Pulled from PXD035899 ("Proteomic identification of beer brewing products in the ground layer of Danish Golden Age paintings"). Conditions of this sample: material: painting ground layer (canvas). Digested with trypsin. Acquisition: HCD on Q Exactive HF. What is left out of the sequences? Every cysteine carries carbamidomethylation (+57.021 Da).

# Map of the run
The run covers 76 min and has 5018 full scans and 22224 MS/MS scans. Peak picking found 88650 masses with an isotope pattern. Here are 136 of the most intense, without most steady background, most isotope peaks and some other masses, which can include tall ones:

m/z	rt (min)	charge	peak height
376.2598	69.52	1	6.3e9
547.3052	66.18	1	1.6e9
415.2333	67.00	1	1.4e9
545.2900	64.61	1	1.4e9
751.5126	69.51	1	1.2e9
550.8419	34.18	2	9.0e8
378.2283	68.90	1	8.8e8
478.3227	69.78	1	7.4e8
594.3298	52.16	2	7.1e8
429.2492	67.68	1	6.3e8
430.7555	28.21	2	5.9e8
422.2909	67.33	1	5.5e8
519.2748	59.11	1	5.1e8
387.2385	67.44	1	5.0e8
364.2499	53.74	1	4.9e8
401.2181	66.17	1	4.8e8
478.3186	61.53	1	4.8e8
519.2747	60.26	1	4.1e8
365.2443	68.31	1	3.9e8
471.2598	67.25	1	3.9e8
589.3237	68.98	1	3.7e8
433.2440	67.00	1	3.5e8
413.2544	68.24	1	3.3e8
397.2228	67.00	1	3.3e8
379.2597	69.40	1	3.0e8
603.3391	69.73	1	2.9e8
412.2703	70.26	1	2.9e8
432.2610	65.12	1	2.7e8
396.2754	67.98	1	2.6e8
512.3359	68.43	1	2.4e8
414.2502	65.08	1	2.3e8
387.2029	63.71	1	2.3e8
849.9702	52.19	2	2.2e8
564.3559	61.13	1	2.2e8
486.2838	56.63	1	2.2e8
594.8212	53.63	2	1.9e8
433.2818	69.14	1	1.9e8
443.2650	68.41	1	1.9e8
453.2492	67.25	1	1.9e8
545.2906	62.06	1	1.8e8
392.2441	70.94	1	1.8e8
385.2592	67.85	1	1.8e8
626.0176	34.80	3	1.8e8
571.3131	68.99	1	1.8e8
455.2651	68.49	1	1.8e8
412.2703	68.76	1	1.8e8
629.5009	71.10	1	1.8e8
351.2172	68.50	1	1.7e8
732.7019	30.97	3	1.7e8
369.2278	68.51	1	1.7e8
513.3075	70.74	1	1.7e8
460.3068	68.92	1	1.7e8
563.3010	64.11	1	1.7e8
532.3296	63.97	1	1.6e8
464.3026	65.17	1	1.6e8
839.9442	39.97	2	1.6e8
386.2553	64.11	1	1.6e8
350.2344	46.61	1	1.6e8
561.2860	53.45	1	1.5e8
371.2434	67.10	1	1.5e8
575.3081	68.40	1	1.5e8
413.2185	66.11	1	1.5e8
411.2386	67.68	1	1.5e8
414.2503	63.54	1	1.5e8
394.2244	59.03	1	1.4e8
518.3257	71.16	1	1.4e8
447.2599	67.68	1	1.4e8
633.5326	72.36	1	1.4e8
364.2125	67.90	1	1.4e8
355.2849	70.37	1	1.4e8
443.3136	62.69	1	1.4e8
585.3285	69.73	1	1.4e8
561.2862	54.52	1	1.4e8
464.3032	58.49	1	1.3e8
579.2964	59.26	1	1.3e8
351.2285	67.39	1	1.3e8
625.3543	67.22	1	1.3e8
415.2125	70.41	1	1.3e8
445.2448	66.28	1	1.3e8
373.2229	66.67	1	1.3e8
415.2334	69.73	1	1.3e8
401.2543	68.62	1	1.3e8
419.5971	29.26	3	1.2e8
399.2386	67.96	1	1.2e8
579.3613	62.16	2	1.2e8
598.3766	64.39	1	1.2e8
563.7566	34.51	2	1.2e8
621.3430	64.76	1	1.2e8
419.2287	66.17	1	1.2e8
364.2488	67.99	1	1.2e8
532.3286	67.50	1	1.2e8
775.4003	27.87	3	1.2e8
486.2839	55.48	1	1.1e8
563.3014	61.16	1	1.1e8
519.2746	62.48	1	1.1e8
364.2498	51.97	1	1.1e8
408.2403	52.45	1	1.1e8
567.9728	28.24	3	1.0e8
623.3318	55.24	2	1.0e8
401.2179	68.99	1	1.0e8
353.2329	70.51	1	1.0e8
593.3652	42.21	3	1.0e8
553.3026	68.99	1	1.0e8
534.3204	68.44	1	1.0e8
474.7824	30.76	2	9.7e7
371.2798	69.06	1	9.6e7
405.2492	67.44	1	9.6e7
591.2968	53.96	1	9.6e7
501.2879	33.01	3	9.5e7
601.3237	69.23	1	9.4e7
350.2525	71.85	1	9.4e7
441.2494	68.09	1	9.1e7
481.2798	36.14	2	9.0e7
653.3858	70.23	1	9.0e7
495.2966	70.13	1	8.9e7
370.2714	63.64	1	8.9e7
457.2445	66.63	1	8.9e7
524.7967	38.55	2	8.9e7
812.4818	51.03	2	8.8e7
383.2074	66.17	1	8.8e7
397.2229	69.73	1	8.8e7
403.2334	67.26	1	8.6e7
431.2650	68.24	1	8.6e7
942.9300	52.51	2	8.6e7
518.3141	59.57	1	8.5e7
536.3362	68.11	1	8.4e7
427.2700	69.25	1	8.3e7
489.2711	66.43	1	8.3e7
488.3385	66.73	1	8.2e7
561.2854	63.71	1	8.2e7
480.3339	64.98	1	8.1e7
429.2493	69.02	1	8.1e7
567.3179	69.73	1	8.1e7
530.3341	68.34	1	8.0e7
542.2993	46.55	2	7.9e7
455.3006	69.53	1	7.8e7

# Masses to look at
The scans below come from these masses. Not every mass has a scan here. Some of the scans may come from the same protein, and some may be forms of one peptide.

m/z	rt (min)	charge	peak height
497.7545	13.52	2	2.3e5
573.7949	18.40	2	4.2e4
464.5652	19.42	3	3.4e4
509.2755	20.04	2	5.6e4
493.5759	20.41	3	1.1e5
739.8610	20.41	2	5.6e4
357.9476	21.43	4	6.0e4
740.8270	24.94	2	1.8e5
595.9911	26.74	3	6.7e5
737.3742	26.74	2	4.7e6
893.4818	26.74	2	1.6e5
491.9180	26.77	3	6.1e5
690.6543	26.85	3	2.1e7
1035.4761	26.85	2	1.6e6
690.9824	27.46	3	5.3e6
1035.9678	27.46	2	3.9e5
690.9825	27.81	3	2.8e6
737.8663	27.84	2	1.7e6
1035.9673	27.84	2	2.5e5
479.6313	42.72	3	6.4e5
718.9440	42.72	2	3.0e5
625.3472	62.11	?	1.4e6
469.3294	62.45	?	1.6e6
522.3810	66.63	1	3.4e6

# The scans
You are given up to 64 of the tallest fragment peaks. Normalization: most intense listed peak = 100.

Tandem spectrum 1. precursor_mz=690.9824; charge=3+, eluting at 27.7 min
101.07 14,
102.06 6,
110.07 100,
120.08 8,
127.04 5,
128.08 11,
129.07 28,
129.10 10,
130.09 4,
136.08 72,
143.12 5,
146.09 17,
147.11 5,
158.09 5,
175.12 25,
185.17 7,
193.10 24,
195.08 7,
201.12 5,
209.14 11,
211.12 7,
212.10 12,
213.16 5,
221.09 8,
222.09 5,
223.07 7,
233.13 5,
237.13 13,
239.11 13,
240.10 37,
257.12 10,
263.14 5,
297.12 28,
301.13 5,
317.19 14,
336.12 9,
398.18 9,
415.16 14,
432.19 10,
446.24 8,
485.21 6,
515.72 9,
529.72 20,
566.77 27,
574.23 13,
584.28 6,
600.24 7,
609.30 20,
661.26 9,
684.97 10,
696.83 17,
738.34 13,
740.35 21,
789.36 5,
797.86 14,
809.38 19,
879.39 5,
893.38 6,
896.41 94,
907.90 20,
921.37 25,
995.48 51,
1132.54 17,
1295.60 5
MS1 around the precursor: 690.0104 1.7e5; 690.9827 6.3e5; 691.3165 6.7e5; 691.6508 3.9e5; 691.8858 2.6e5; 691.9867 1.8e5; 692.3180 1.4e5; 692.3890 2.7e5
Matched peaks:
H immonium 110.07
y8+ 896.41
Y immonium 136.08
y9+ 995.48
b2-NH3+ 240.10
b3-NH3+ 297.12
y10++ 566.77
y1+ 175.12
b8-H2O+ 921.37
int GY-CO 193.10
y13++ 740.35
b9-H2O++ 529.72
y5+ 609.30
y16++ 907.90
y7+ 809.38
y12++ 696.83
y10+ 1132.54
y14++ 797.86
a1+ 101.07
y3+ 317.19
b5-H2O+ 574.23
int HV 237.13
b2-H2O+ 239.11
y6+ 738.34
int HV-CO 209.14
prec-H2O+++ 684.97
b2+ 257.12
int GYD 336.12
b6-H2O+ 661.26
int PYH 398.18
y4+ 446.24
int GY 221.09
int PYHVS 584.28
int SPYH 485.21
E immonium 102.06
y11+ 1295.60
int YH 301.13
y15++ 879.39
y1-NH3+ 158.09
Top hit: QQGYDSPYHVSAEYQ[Deamidated]AAR
Confidence in the match: 99%
Alternative assignments: none
Source protein: HMW glutenin subunit (1Bx14, Q6UKZ5, Triticum aestivum)

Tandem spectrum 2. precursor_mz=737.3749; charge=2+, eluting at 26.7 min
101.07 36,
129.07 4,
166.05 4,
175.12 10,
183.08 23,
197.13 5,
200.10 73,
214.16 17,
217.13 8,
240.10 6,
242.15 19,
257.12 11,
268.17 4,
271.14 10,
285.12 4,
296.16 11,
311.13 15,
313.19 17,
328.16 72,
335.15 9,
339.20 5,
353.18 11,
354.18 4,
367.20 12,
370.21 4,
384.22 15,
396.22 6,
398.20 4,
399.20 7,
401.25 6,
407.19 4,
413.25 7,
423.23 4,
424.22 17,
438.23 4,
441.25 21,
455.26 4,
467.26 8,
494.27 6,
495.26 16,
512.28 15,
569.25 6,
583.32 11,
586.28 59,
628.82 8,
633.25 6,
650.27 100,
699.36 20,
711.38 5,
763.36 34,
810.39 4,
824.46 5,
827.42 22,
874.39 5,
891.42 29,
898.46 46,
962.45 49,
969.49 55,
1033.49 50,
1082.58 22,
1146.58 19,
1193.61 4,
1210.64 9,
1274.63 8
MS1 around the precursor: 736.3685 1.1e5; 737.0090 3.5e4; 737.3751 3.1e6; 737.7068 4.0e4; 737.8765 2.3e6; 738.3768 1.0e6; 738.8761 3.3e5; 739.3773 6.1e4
Matched peaks:
y5+ 650.27
b2+ 200.10
b3+ 328.16
y5-CH4SO+ 586.28
y9-CH4SO+ 969.49
y9+ 1033.49
y8+ 962.45
y8-CH4SO+ 898.46
Q immonium 101.07
y6+ 763.36
y7+ 891.42
b2-NH3+ 183.08
y7-CH4SO+ 827.42
y10-CH4SO+ 1082.58
b4+ 441.25
y6-CH4SO+ 699.36
int QL 242.15
y10+ 1146.58
int QLA 313.19
b4-NH3+ 424.22
int QL-CO 214.16
b5-NH3+ 495.26
b5+ 512.28
int QLAA 384.22
b3-NH3+ 311.13
int QQ 257.12
b6+ 583.32
int AAQ 271.14
y1+ 175.12
y11-CH4SO+ 1210.64
y2+ 335.15
y11+ 1274.63
a4+ 413.25
y5-NH3+ 633.25
b5-H2O+ 494.27
int QLP 339.20
b8+ 824.46
b7+ 711.38
y7-NH3+ 874.39
int QQL 370.21
b4-H2O+ 423.23
Top hit: AQQLAAQLPAM[Oxidation]CR
Confidence in the match: 99%
Alternative assignments: none
Source protein: HMW glutenin subunit (1Bx14, Q6UKZ5, Triticum aestivum) (or a close relative)

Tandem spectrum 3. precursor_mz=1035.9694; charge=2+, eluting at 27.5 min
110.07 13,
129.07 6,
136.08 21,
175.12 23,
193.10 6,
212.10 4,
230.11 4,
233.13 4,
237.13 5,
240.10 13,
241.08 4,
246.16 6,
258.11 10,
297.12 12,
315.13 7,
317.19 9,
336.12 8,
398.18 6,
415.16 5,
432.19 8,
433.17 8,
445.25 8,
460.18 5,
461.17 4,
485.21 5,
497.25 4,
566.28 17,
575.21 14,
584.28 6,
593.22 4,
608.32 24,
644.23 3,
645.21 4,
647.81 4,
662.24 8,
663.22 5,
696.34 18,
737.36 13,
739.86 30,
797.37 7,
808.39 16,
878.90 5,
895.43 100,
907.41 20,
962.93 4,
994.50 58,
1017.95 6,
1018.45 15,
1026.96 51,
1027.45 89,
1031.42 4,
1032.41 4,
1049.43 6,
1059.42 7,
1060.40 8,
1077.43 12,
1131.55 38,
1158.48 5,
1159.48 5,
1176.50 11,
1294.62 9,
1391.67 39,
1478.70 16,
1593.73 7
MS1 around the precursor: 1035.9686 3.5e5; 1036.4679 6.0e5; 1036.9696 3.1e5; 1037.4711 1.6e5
Matched peaks:
y8+ 895.43
prec-NH3++ 1027.45
y9+ 994.50
prec-H2O++ 1026.96
y12+ 1391.67
y10+ 1131.55
y13++ 739.86
y5+ 608.32
y1+ 175.12
Y immonium 136.08
y16++ 907.41
y12++ 696.34
y10++ 566.28
y7+ 808.39
y13+ 1478.70
b5-H2O+ 575.21
H immonium 110.07
y6+ 737.36
b2-H2O+ 240.10
b9+ 1077.43
b3-H2O+ 297.12
b10+ 1176.50
b2+ 258.11
y11+ 1294.62
y3+ 317.19
b6-H2O+ 662.24
b9-NH3+ 1060.40
y4+ 445.25
int GYD 336.12
b9-H2O+ 1059.42
b3+ 315.13
y14+ 1593.73
y14++ 797.37
y2+ 246.16
int PYHVS 584.28
int PYH 398.18
a9+ 1049.43
b4-H2O+ 460.18
b6-NH3+ 663.22
b10-NH3+ 1159.48
int SPYH 485.21
b10-H2O+ 1158.48
y15++ 878.90
int HV 237.13
b5+ 593.22
b2-NH3+ 241.08
y17-H2O++ 962.93
b4-NH3+ 461.17
a2+ 230.11
y11++ 647.81
int PYHV 497.25
Top hit: QQ[Deamidated]GYDSPYHVSAEYQAAR
Confidence in the match: 95%
Alternative assignments: none
Source protein: HMW glutenin subunit (1Bx14, Q6UKZ5, Triticum aestivum)

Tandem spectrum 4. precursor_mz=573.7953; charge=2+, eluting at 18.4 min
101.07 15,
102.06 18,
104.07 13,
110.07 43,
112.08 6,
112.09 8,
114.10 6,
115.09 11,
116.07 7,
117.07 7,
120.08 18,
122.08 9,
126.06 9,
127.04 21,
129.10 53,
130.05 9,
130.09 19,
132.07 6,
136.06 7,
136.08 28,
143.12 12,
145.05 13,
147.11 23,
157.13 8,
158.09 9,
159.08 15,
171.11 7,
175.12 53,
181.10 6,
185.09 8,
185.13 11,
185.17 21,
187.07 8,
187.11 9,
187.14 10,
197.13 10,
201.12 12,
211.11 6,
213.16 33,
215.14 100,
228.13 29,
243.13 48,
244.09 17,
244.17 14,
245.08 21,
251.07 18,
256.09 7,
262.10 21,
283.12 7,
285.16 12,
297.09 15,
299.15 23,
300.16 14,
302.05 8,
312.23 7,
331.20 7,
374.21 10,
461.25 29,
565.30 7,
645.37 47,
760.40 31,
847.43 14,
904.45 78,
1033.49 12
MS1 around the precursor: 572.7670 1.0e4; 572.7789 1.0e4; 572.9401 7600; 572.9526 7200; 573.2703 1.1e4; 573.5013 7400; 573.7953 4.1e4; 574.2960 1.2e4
Matched peaks:
a2+ 215.14
y9+ 904.45
b2+ 243.13
y6+ 645.37
y7+ 760.40
y4+ 461.25
E immonium 102.06
Q immonium 101.07
b3+ 300.16
y8+ 847.43
y10+ 1033.49
y3+ 374.21
y1-NH3+ 130.05
R-NH3 immonium 112.09
Top hit: LEGSDALSARQ
Confidence in the match: 99%
Alternative assignments: none
Source protein: HMW glutenin subunit (1Bx14, Q6UKZ5, Triticum aestivum)

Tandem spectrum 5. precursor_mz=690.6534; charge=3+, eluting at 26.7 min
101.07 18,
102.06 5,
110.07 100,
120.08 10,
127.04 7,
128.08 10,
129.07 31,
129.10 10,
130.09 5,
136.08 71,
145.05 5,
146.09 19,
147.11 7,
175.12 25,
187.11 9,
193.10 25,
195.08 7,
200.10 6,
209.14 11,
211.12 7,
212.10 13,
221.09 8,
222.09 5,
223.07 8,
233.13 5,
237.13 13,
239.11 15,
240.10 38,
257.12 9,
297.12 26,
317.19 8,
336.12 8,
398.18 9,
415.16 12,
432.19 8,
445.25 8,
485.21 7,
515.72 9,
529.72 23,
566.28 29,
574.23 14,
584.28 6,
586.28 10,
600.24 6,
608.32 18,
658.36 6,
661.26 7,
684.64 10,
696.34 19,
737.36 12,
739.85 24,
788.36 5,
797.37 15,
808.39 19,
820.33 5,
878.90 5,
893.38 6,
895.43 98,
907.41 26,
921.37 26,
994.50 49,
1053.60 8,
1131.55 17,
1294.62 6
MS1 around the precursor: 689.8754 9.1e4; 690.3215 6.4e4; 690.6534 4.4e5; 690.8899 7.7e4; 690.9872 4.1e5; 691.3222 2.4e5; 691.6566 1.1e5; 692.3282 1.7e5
Relative to scan 3, this peptide measures about 0.99 Da lighter. Shared peaks include that scan's y10+, y10++, y11+, y12++, y13++, y14++, y15++ and y16++. Shifted by that mass: scan 3's b2+ to 257.12.
Matched peaks:
H immonium 110.07
y8+ 895.43
Y immonium 136.08
y9+ 994.50
b2-NH3+ 240.10
y10++ 566.28
b3-NH3+ 297.12
b8-H2O+ 921.37
y16++ 907.41
int GY-CO 193.10
y1+ 175.12
y13++ 739.85
b9-H2O++ 529.72
y7+ 808.39
y12++ 696.34
a1+ 101.07
y5+ 608.32
y10+ 1131.55
y14++ 797.37
b2-H2O+ 239.11
b5-H2O+ 574.23
int HV 237.13
y6+ 737.36
int HV-CO 209.14
prec-H2O+++ 684.64
int VS 187.11
int PYH 398.18
b2+ 257.12
y4+ 445.25
y3+ 317.19
int GYD 336.12
int GY 221.09
b6-H2O+ 661.26
int SPYH 485.21
int PYHVS 584.28
int QA 200.10
y11+ 1294.62
y14-H2O++ 788.36
E immonium 102.06
y15++ 878.90
Top hit: QQGYDSPYHVSAEYQAAR
Confidence in the match: 99%
Alternative assignments: none
Source protein: HMW glutenin subunit (1Bx14, Q6UKZ5, Triticum aestivum)

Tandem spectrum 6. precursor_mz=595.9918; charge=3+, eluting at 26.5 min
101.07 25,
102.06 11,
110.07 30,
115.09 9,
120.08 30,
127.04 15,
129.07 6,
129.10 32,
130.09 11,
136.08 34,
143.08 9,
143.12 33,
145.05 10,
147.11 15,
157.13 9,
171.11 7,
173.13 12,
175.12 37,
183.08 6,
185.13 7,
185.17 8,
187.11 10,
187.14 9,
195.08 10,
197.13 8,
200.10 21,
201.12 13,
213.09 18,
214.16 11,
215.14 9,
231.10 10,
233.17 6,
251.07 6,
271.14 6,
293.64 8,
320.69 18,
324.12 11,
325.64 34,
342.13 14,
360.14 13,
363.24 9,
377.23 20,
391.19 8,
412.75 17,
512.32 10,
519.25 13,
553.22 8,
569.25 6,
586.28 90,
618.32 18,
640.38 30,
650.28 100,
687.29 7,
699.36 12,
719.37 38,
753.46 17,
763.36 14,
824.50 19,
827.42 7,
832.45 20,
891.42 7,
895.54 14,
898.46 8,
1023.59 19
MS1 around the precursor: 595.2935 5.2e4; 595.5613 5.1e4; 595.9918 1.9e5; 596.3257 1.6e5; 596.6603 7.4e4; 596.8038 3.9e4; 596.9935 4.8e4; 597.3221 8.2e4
Relative to scan 2, this peptide measures about 312.22 Da heavier. The peaks in common include scan 2's y1+, y5+, y6+ and y7+. Moved by the same mass: scan 2's b2+ to 512.32 (b5+ here), b3+ to 640.38 (b6+ here), b4+ to 753.46 (b7+ here), b5+ to 824.50 (b8+ here), b6+ to 895.54 (b9+ here).
Matched peaks:
y5+ 650.28
y5-CH4SO+ 586.28
y1+ 175.12
y5++ 325.64
a2+ 143.12
b6+ 640.38
Q immonium 101.07
b7++ 377.23
b8+ 824.50
b10+ 1023.59
b6++ 320.69
b7+ 753.46
b8++ 412.75
b9+ 895.54
y6+ 763.36
y6-CH4SO+ 699.36
b5+ 512.32
y4+ 553.22
y5-CH4SO++ 293.64
y8-CH4SO+ 898.46
b2+ 171.11
y7-CH4SO+ 827.42
y7+ 891.42
int AAQ 271.14
Top hit: VAK[Methyl]AQQLAAQLPAM[Oxidation]CR
Confidence in the match: 80%
Alternative assignments: none of these, probability 20%
Source protein: HMW glutenin subunit (1Bx14, Q6UKZ5, Triticum aestivum) (or a close relative), if the peptide is right

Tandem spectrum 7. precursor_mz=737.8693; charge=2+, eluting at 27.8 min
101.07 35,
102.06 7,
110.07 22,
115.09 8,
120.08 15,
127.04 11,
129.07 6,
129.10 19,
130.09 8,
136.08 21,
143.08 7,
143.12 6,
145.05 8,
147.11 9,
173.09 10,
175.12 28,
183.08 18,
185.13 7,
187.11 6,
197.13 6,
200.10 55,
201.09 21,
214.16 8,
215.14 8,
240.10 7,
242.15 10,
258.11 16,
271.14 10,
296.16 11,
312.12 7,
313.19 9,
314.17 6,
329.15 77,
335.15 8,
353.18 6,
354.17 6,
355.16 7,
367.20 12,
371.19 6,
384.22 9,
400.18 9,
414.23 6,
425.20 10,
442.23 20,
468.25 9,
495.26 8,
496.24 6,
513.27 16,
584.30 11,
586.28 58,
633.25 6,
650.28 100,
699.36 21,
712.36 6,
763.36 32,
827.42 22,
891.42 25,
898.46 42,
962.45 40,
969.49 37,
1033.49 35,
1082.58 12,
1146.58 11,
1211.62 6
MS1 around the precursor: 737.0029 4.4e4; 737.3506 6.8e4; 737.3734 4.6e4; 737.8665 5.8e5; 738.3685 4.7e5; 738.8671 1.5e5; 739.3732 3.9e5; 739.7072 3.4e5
Against scan 2, this peptide measures about 0.99 Da heavier. Shared peaks include that scan's y1+, y2+, y5+, y6+, y7+, y8+, y9+ and y10+. Shifted by that mass: that scan's b3+ to 329.15, b4+ to 442.23, b5+ to 513.27, b6+ to 584.30, b7+ to 712.36.
Matched peaks:
y5+ 650.28
b3+ 329.15
y5-CH4SO+ 586.28
b2+ 200.10
y8-CH4SO+ 898.46
y8+ 962.45
y9-CH4SO+ 969.49
y9+ 1033.49
Q immonium 101.07
y6+ 763.36
y1+ 175.12
y7+ 891.42
y7-CH4SO+ 827.42
y6-CH4SO+ 699.36
b4+ 442.23
b2-NH3+ 183.08
int QQ[Deamidated] 258.11
b5+ 513.27
y10-CH4SO+ 1082.58
y10+ 1146.58
b6+ 584.30
int AAQ 271.14
int QL 242.15
b4-NH3+ 425.20
int AQL 313.19
int LAAQ 384.22
int AA-CO 115.09
b5-H2O+ 495.26
int QL-CO 214.16
y2+ 335.15
int LA 185.13
b3-NH3+ 312.12
int AA 143.08
b5-NH3+ 496.24
y5-NH3+ 633.25
y11-CH4SO+ 1211.62
a4+ 414.23
int Q[Deamidated]LA 314.17
int QQ[Deamidated]L 371.19
b7+ 712.36
Top hit: AQQ[Deamidated]LAAQLPAM[Oxidation]CR
Confidence in the match: 75%
Alternative assignments: AQ[Deamidated]QLAAQLPAM[Oxidation]CR, probability 20%
The doubt is over which residue is modified.
Source protein: HMW glutenin subunit (1Bx14, Q6UKZ5, Triticum aestivum) (or a close relative)

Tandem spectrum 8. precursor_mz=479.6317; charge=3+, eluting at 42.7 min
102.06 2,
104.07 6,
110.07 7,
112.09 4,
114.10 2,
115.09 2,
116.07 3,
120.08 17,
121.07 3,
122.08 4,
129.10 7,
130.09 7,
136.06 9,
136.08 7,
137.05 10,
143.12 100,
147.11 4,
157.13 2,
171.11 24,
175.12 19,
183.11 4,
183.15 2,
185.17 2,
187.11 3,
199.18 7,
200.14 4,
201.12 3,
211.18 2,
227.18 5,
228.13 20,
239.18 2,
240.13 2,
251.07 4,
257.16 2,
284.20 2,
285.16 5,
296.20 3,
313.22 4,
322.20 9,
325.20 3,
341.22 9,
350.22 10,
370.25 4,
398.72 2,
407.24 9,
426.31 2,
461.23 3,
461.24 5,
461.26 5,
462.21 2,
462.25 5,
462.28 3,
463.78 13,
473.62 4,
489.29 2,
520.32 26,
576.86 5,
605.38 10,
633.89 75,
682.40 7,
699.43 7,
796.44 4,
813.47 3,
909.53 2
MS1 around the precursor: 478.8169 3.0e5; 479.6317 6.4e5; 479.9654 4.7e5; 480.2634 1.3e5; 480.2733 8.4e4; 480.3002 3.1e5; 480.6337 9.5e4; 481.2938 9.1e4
Matched peaks:
a2+ 143.12
y12++ 633.89
y9++ 520.32
b2+ 171.11
b3+ 228.13
y1+ 175.12
y8++ 463.78
y6++ 350.22
y11++ 605.38
int LLN 341.22
y7++ 407.24
y6-NH3+ 682.40
int IL-CO 199.18
y6+ 699.43
y10++ 576.86
int IL 227.18
b4+ 285.16
prec-H2O+++ 473.62
y7-NH3+ 796.44
a3+ 200.14
R-NH3 immonium 112.09
y7+ 813.47
y4+ 489.29
y8-NH3+ 909.53
a4+ 257.16
int GIL 284.20
y7-NH3++ 398.72
Top hit: GLGGILLNPITGRR
Confidence in the match: 99%
Alternative assignments: none
Source protein: Fumarate reductase 1 (FRD1, P32614, Saccharomyces cerevisiae)

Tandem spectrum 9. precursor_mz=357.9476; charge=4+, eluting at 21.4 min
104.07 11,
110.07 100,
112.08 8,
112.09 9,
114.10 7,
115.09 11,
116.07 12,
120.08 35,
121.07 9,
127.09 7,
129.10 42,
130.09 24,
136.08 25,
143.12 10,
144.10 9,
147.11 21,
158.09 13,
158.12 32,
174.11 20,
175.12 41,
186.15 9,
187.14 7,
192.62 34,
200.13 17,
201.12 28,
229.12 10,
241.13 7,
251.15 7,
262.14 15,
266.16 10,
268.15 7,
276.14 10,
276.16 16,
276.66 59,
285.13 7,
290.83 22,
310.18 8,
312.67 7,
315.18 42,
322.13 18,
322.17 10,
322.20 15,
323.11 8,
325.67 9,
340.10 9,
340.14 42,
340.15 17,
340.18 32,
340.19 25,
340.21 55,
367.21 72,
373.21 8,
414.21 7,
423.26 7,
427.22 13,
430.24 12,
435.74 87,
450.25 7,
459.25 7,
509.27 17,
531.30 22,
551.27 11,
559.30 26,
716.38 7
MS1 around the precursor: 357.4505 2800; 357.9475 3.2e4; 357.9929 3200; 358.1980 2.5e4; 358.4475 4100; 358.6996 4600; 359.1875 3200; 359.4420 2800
Matched peaks:
H immonium 110.07
y7++ 435.74
y6++ 367.21
b3+ 315.18
y1+ 175.12
F immonium 120.08
b5+ 559.30
a5+ 531.30
y7+++ 290.83
y8++ 509.27
y7-NH3++ 427.22
b3++ 158.09
y4+ 430.24
R-NH3 immonium 112.09
b2-NH3+ 241.13
int FH 285.13
y6-NH3+ 716.38
Top hit: TRGPFHFRAPSR
Confidence in the match: 99%
Alternative assignments: none
Source protein: Large ribosomal subunit protein uL13B (RPL16B, P26785, Saccharomyces cerevisiae) (or a close relative)

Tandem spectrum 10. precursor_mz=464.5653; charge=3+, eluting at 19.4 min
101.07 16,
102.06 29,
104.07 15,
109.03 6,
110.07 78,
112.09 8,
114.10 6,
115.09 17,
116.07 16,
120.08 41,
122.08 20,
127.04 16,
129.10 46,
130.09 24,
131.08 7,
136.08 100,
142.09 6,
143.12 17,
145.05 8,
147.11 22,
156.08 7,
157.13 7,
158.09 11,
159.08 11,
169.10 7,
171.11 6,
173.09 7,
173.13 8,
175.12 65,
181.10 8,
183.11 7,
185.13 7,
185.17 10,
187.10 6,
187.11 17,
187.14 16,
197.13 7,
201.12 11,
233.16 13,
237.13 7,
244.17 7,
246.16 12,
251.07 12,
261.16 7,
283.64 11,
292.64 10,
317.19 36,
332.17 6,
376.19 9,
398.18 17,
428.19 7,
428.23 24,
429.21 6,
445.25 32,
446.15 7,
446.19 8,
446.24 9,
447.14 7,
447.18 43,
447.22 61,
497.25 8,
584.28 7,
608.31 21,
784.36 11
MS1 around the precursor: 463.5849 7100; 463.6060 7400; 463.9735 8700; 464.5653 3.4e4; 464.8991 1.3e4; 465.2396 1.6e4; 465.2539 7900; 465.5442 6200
Compared with scan 5, the neutral mass is about 678.26 Da lighter. Shared peaks include scan 5's y1+, y3+, y4+ and y5+.
Matched peaks:
Y immonium 136.08
H immonium 110.07
y1+ 175.12
y3+ 317.19
y4+ 445.25
E immonium 102.06
y4-NH3+ 428.23
y5+ 608.31
b3+ 398.18
Q immonium 101.07
y2+ 246.16
b7+ 784.36
b5-H2O++ 283.64
y1-NH3+ 158.09
b5++ 292.64
R-NH3 immonium 112.09
b4+ 497.25
b5+ 584.28
y9+++ 332.17
Top hit: PYHVSAEYQAAR
Confidence in the match: 99%
Alternative assignments: none
Source protein: HMW glutenin subunit (1Bx14, Q6UKZ5, Triticum aestivum)

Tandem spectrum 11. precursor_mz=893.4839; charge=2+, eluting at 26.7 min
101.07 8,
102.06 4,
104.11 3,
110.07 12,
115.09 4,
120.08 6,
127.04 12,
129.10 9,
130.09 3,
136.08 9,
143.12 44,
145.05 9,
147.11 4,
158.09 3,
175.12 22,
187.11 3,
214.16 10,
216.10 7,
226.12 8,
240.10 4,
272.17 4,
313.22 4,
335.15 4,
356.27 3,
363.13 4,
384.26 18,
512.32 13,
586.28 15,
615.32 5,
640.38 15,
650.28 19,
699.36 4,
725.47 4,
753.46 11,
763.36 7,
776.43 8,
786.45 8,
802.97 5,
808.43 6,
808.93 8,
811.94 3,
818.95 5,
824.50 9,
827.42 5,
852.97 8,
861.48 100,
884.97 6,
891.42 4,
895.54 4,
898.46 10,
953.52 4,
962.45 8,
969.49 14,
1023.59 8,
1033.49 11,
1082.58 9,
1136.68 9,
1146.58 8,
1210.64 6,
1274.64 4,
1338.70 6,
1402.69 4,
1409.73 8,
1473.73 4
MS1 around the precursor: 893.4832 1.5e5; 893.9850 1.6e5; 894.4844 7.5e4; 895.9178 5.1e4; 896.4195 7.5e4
Relative to scan 2, this peptide measures about 312.22 Da heavier. Recurring here: that scan's y2+, y5+, y6+, y7+, y8+, y9+, y10+ and y11+. Shifted by that mass: scan 2's b2+ to 512.32 (b5+ here), b3+ to 640.38 (b6+ here), b4+ to 753.46 (b7+ here), b5+ to 824.50 (b8+ here), b6+ to 895.54 (b9+ here).
Matched peaks:
prec-CH4SO++ 861.48
a2+ 143.12
y1+ 175.12
y5+ 650.28
b4+ 384.26
b6+ 640.38
y5-CH4SO+ 586.28
y9-CH4SO+ 969.49
b5+ 512.32
b7+ 753.46
y9+ 1033.49
y8-CH4SO+ 898.46
int AK[Methyl] 214.16
y10-CH4SO+ 1082.58
b11+ 1136.68
b8+ 824.50
y8+ 962.45
b10+ 1023.59
y10+ 1146.58
y14-CH4SO++ 776.43
y14++ iso1 808.93
y13-CH4SO+ 1409.73
Q immonium 101.07
y6+ 763.36
y12-CH4SO+ 1338.70
y14++ 808.43
prec-NH3++ 884.97
y11-CH4SO+ 1210.64
y7-CH4SO+ 827.42
y7+ 891.42
y11+ 1274.64
y2+ 335.15
y13+ 1473.73
b9+ 895.54
a7+ 725.47
y12+ 1402.69
y6-CH4SO+ 699.36
b3+ 313.22
a4+ 356.27
y1-NH3+ 158.09
Top hit: VAK[Methyl]AQQLAAQLPAM[Oxidation]CR
Confidence in the match: 80%
Alternative assignments: VAK[Methyl]AQQLAAQLP[Oxidation]AMCR, probability 5%
The doubt is over which residue is modified.
Source protein: HMW glutenin subunit (1Bx14, Q6UKZ5, Triticum aestivum) (or a close relative)

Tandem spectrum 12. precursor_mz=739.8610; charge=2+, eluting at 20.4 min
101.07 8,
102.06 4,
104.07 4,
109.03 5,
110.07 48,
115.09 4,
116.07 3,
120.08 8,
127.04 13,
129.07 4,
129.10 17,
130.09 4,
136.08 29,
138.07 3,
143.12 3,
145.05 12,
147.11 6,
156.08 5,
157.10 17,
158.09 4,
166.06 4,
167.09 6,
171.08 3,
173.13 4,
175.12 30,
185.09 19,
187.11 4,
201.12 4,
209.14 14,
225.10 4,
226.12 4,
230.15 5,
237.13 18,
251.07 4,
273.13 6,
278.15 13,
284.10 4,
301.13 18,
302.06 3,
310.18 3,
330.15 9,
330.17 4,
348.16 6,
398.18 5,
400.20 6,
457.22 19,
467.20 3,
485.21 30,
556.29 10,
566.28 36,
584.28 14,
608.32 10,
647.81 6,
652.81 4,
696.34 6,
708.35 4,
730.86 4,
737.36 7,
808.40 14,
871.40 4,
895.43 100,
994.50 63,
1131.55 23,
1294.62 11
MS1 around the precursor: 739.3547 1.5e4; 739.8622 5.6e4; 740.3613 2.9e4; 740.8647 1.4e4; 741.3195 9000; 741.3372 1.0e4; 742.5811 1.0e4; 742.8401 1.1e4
Compared with scan 10, the neutral mass is about 87.03 Da heavier. The peaks in common include scan 10's y1+ and y5+. Shifted by that mass: that scan's b3+ to 485.21 (b4+ here), b4+ to 584.28 (b5+ here), b7+ to 871.40 (b8+ here).
Matched peaks:
y8+ 895.43
y9+ 994.50
H immonium 110.07
y10++ 566.28
b4+ 485.21
y1+ 175.12
Y immonium 136.08
y10+ 1131.55
a4+ 457.22
b2+ 185.09
int YH 301.13
int HV 237.13
a2+ 157.10
b5+ 584.28
int HV-CO 209.14
y7+ 808.40
y11+ 1294.62
y5+ 608.32
a5+ 556.29
b3-H2O+ 330.15
Q immonium 101.07
y6+ 737.36
int YH-CO 273.13
y12++ 696.34
y11++ 647.81
int YHV 400.20
b3+ 348.16
int PYH 398.18
b12++ 652.81
prec-H2O++ 730.86
b8+ 871.40
E immonium 102.06
y1-NH3+ 158.09
int VS 187.11
b4-H2O+ 467.20
Top hit: SPYHVSAEYQAAR
Confidence in the match: 99%
Alternative assignments: none
Source protein: HMW glutenin subunit (1Bx14, Q6UKZ5, Triticum aestivum)

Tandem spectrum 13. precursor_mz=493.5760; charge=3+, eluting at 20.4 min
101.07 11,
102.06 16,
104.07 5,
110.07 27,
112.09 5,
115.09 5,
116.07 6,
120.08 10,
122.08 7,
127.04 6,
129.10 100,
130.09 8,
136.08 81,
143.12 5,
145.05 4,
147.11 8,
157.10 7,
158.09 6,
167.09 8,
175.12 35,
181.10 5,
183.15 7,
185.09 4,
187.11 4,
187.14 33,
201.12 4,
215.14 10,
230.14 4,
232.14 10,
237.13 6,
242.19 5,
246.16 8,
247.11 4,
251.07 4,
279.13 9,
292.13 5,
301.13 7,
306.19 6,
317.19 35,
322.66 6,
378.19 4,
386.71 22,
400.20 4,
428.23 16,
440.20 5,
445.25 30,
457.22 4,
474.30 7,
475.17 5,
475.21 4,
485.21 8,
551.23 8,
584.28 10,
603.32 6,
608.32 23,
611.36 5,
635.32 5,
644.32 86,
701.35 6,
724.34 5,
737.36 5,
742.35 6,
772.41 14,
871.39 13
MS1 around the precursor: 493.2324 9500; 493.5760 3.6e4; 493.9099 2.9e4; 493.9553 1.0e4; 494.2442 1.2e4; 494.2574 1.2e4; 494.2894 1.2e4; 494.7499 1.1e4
Same neutral mass as scan 12, at another charge and at about the same time. The peaks in common include that scan's b2+, b4+, b5+, b8+, y1+, y5+ and y6+.
Matched peaks:
Y immonium 136.08
y1+ 175.12
y3+ 317.19
y4+ 445.25
H immonium 110.07
y5+ 608.32
E immonium 102.06
y4-NH3+ 428.23
b8+ 871.39
Q immonium 101.07
b5+ 584.28
y2+ 246.16
b4+ 485.21
a2+ 157.10
y1-NH3+ 158.09
b7+ 742.35
b7-H2O+ 724.34
R-NH3 immonium 112.09
y6+ 737.36
b2+ 185.09
int YHV 400.20
a4+ 457.22
Top hit: SPYHVSAEYQAAR
Confidence in the match: 99%
Alternative assignments: none
Source protein: HMW glutenin subunit (1Bx14, Q6UKZ5, Triticum aestivum)

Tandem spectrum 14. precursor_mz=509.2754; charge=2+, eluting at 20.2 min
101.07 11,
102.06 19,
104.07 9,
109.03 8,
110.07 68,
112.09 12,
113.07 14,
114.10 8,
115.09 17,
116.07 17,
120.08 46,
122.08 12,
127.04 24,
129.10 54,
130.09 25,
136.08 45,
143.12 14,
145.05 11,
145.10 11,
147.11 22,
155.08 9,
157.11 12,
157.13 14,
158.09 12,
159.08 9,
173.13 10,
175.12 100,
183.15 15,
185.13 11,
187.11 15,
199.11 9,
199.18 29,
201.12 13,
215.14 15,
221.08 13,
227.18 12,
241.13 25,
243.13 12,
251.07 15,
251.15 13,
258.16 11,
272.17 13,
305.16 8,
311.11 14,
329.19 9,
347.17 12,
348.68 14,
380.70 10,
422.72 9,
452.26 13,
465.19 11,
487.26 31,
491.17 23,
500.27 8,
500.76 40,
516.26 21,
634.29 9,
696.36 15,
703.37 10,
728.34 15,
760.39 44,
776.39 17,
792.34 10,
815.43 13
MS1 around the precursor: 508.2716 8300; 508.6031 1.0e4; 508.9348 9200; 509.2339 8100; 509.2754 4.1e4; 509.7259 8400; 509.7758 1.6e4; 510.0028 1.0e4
Matched peaks:
y1+ 175.12
H immonium 110.07
F immonium 120.08
y6+ 760.39
prec-NH3++ 500.76
b2-NH3+ 241.13
b6+ 696.36
b6++ 348.68
R-NH3 immonium 112.09
y1-NH3+ 158.09
y1-H2O+ 157.11
b2+ 258.16
y5+ 703.37
y6++ 380.70
y2-NH3+ 305.16
prec-H2O++ 500.27
Top hit: TRGPFHFR
Confidence in the match: 95%
Alternative assignments: none
Source protein: Large ribosomal subunit protein uL13B (RPL16B, P26785, Saccharomyces cerevisiae) (or a close relative)

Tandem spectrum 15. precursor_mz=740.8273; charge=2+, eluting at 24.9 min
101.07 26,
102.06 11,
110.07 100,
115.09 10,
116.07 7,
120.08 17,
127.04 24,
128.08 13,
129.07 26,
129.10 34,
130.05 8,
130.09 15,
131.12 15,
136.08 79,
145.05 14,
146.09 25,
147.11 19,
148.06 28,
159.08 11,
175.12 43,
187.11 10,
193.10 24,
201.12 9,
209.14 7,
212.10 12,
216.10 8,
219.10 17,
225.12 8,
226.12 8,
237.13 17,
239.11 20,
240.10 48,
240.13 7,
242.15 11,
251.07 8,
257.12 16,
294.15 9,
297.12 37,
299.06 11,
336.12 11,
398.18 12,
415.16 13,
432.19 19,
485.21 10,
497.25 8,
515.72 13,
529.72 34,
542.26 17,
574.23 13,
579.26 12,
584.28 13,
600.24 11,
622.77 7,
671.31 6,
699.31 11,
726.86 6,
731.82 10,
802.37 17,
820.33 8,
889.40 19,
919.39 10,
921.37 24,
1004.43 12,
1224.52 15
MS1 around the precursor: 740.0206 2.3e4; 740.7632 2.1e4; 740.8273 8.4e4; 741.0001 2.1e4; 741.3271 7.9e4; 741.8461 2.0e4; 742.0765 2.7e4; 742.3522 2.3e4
Relative to scan 5, the neutral mass is about 589.30 Da lighter. The peaks in common include scan 5's b2+. Shifted by that mass: scan 5's y6+ to 148.06 (y1+ here), y7+ to 219.10 (y2+ here), y10+ to 542.26 (y5+ here).
Matched peaks:
H immonium 110.07
Y immonium 136.08
b2-NH3+ 240.10
b3-NH3+ 297.12
b9-H2O++ 529.72
y1+ 148.06
a1+ 101.07
b8-H2O+ 921.37
b2-H2O+ 239.11
y8+ 889.40
y2+ 219.10
y7+ 802.37
y5+ 542.26
int HV 237.13
b2+ 257.12
y11+ 1224.52
int PYHVS 584.28
b5-H2O+ 574.23
b10-H2O++ 579.26
int PYH 398.18
y9+ 1004.43
E immonium 102.06
int SA 159.08
int GYD 336.12
int VS 187.11
int SPYH 485.21
prec-H2O++ 731.82
int PYHV 497.25
y1-H2O+ 130.05
b11-H2O++ 622.77
int HV-CO 209.14
Top hit: QQGYDSPYHVSAE
Confidence in the match: 99%
Alternative assignments: none
Source protein: HMW glutenin subunit (1Bx14, Q6UKZ5, Triticum aestivum) (or a close relative)

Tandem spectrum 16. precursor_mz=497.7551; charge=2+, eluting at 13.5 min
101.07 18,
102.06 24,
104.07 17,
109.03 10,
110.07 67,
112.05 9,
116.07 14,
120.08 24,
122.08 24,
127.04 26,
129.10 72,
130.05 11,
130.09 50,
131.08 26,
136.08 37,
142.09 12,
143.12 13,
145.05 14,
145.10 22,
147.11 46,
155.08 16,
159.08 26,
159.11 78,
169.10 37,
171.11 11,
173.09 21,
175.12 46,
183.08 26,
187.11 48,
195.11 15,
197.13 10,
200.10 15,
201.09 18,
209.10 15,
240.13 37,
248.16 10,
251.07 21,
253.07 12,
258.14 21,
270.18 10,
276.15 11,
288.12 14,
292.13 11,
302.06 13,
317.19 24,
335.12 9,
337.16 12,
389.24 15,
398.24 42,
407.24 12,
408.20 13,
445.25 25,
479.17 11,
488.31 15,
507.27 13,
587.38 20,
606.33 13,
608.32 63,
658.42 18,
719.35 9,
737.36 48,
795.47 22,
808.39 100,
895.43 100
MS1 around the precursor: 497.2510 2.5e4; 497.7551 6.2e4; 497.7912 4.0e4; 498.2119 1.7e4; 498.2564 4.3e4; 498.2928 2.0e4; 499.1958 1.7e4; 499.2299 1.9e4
Relative to scan 10, this peptide measures about 397.18 Da lighter. Shared peaks include that scan's y1+, y3+, y4+ and y5+. Moved by the same mass: that scan's b5+ to 187.11 (b2+ here).
Matched peaks:
y7+ 808.39
y8+ 895.43
a2+ 159.11
y5+ 608.32
y6+ 737.36
b2+ 187.11
y1+ 175.12
Y immonium 136.08
b3-H2O+ 240.13
b2-H2O+ 169.10
int AE-H2O 183.08
int SA 159.08
int SA-CO 131.08
y4+ 445.25
y3+ 317.19
E immonium 102.06
int AE-CO 173.09
b3+ 258.14
int AE 201.09
Q immonium 101.07
int QA 200.10
int SAE 288.12
int YQ 292.13
y6-H2O+ 719.35
Top hit: VSAEYQAAR
Confidence in the match: 99%
Alternative assignments: none
Source protein: HMW glutenin subunit (1Bx14, Q6UKZ5, Triticum aestivum)

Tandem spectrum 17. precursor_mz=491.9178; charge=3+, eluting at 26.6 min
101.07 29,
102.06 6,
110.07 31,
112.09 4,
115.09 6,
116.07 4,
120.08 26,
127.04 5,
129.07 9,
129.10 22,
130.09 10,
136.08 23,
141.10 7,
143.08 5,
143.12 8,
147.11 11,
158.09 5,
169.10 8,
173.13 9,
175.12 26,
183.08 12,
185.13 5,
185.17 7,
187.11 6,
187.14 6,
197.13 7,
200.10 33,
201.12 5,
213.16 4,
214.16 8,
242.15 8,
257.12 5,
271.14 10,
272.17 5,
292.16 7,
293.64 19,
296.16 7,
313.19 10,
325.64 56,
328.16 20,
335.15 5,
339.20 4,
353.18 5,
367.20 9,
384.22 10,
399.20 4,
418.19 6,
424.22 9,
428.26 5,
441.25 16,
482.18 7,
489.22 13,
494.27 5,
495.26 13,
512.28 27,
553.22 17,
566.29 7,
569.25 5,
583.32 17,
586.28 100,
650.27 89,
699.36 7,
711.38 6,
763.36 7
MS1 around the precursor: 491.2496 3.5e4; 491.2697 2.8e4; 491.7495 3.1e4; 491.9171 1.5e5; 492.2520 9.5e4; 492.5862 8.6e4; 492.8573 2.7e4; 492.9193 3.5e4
The same neutral mass as scan 2, in a different charge state and at about the same time. Recurring here: scan 2's b4+, b5+, b6+, b7+, y1+, y2+, y5+ and y6+.
Matched peaks:
y5-CH4SO+ 586.28
y5+ 650.27
y5++ 325.64
b2+ 200.10
Q immonium 101.07
b5+ 512.28
y1+ 175.12
b3+ 328.16
y5-CH4SO++ 293.64
y4+ 553.22
b6+ 583.32
b4+ 441.25
b5-NH3+ 495.26
y4-CH4SO+ 489.22
b2-NH3+ 183.08
int AAQ 271.14
int QLAA 384.22
int QLA 313.19
b4-NH3+ 424.22
int QL 242.15
int QL-CO 214.16
int PA 169.10
y6-CH4SO+ 699.36
int PA-CO 141.10
y6+ 763.36
y3+ 482.18
b6-NH3+ 566.29
b7+ 711.38
y3-CH4SO+ 418.19
int AA-CO 115.09
int AA 143.08
int LA 185.13
y2+ 335.15
int QQ 257.12
y1-NH3+ 158.09
b5-H2O+ 494.27
R-NH3 immonium 112.09
int QLP 339.20
Top hit: AQQLAAQLPAM[Oxidation]CR
Confidence in the match: 99%
Alternative assignments: none
Source protein: HMW glutenin subunit (1Bx14, Q6UKZ5, Triticum aestivum) (or a close relative)

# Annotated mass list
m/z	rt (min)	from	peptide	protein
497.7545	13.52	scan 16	VSAEYQAAR	1Bx14
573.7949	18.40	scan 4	LEGSDALSARQ	1Bx14
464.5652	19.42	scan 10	PYHVSAEYQAAR	1Bx14
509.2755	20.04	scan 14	TRGPFHFR	RPL16B (or a close relative)
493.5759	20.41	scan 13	SPYHVSAEYQAAR	1Bx14
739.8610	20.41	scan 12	SPYHVSAEYQAAR	1Bx14
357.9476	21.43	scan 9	TRGPFHFRAPSR	RPL16B (or a close relative)
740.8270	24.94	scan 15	QQGYDSPYHVSAE	1Bx14 (or a close relative)
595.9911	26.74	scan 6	VAK[Methyl]AQQLAAQLPAM[Oxidation]CR (uncertain)	1Bx14 (or a close relative), if the peptide is right
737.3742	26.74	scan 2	AQQLAAQLPAM[Oxidation]CR	1Bx14 (or a close relative)
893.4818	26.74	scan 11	VAK[Methyl]AQQLAAQLPAM[Oxidation]CR (site uncertain)	1Bx14 (or a close relative)
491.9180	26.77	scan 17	AQQLAAQLPAM[Oxidation]CR	1Bx14 (or a close relative)
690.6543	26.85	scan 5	QQGYDSPYHVSAEYQAAR	1Bx14
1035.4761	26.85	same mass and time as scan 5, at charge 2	QQGYDSPYHVSAEYQAAR	1Bx14
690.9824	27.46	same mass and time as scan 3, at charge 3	QQ[Deamidated]GYDSPYHVSAEYQAAR	1Bx14
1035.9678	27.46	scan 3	QQ[Deamidated]GYDSPYHVSAEYQAAR	1Bx14
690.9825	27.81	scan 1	QQGYDSPYHVSAEYQ[Deamidated]AAR	1Bx14
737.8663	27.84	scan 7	AQQ[Deamidated]LAAQLPAM[Oxidation]CR (site uncertain)	1Bx14 (or a close relative)
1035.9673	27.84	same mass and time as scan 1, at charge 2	QQGYDSPYHVSAEYQ[Deamidated]AAR	1Bx14
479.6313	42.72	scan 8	GLGGILLNPITGRR	FRD1
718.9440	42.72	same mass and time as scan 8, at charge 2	GLGGILLNPITGRR	FRD1
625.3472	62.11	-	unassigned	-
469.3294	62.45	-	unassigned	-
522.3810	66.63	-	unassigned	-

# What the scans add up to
- Scans 1, 2, 3, 4, 5, 7, 10, 11, 12, 13, 15, 16 and 17: 8 peptides of HMW glutenin subunit (1Bx14, Q6UKZ5, Triticum aestivum). These scans cover residues 749-766 and 769-795 of its 795 residues. 3 of the peptides could also come from a close relative. Scan 6 may belong here too.
- Scans 9 and 14: 2 peptides of Large ribosomal subunit protein uL13B (RPL16B, P26785, Saccharomyces cerevisiae). These scans cover residues 66-77 of its 198 residues. Each could also come from a close relative.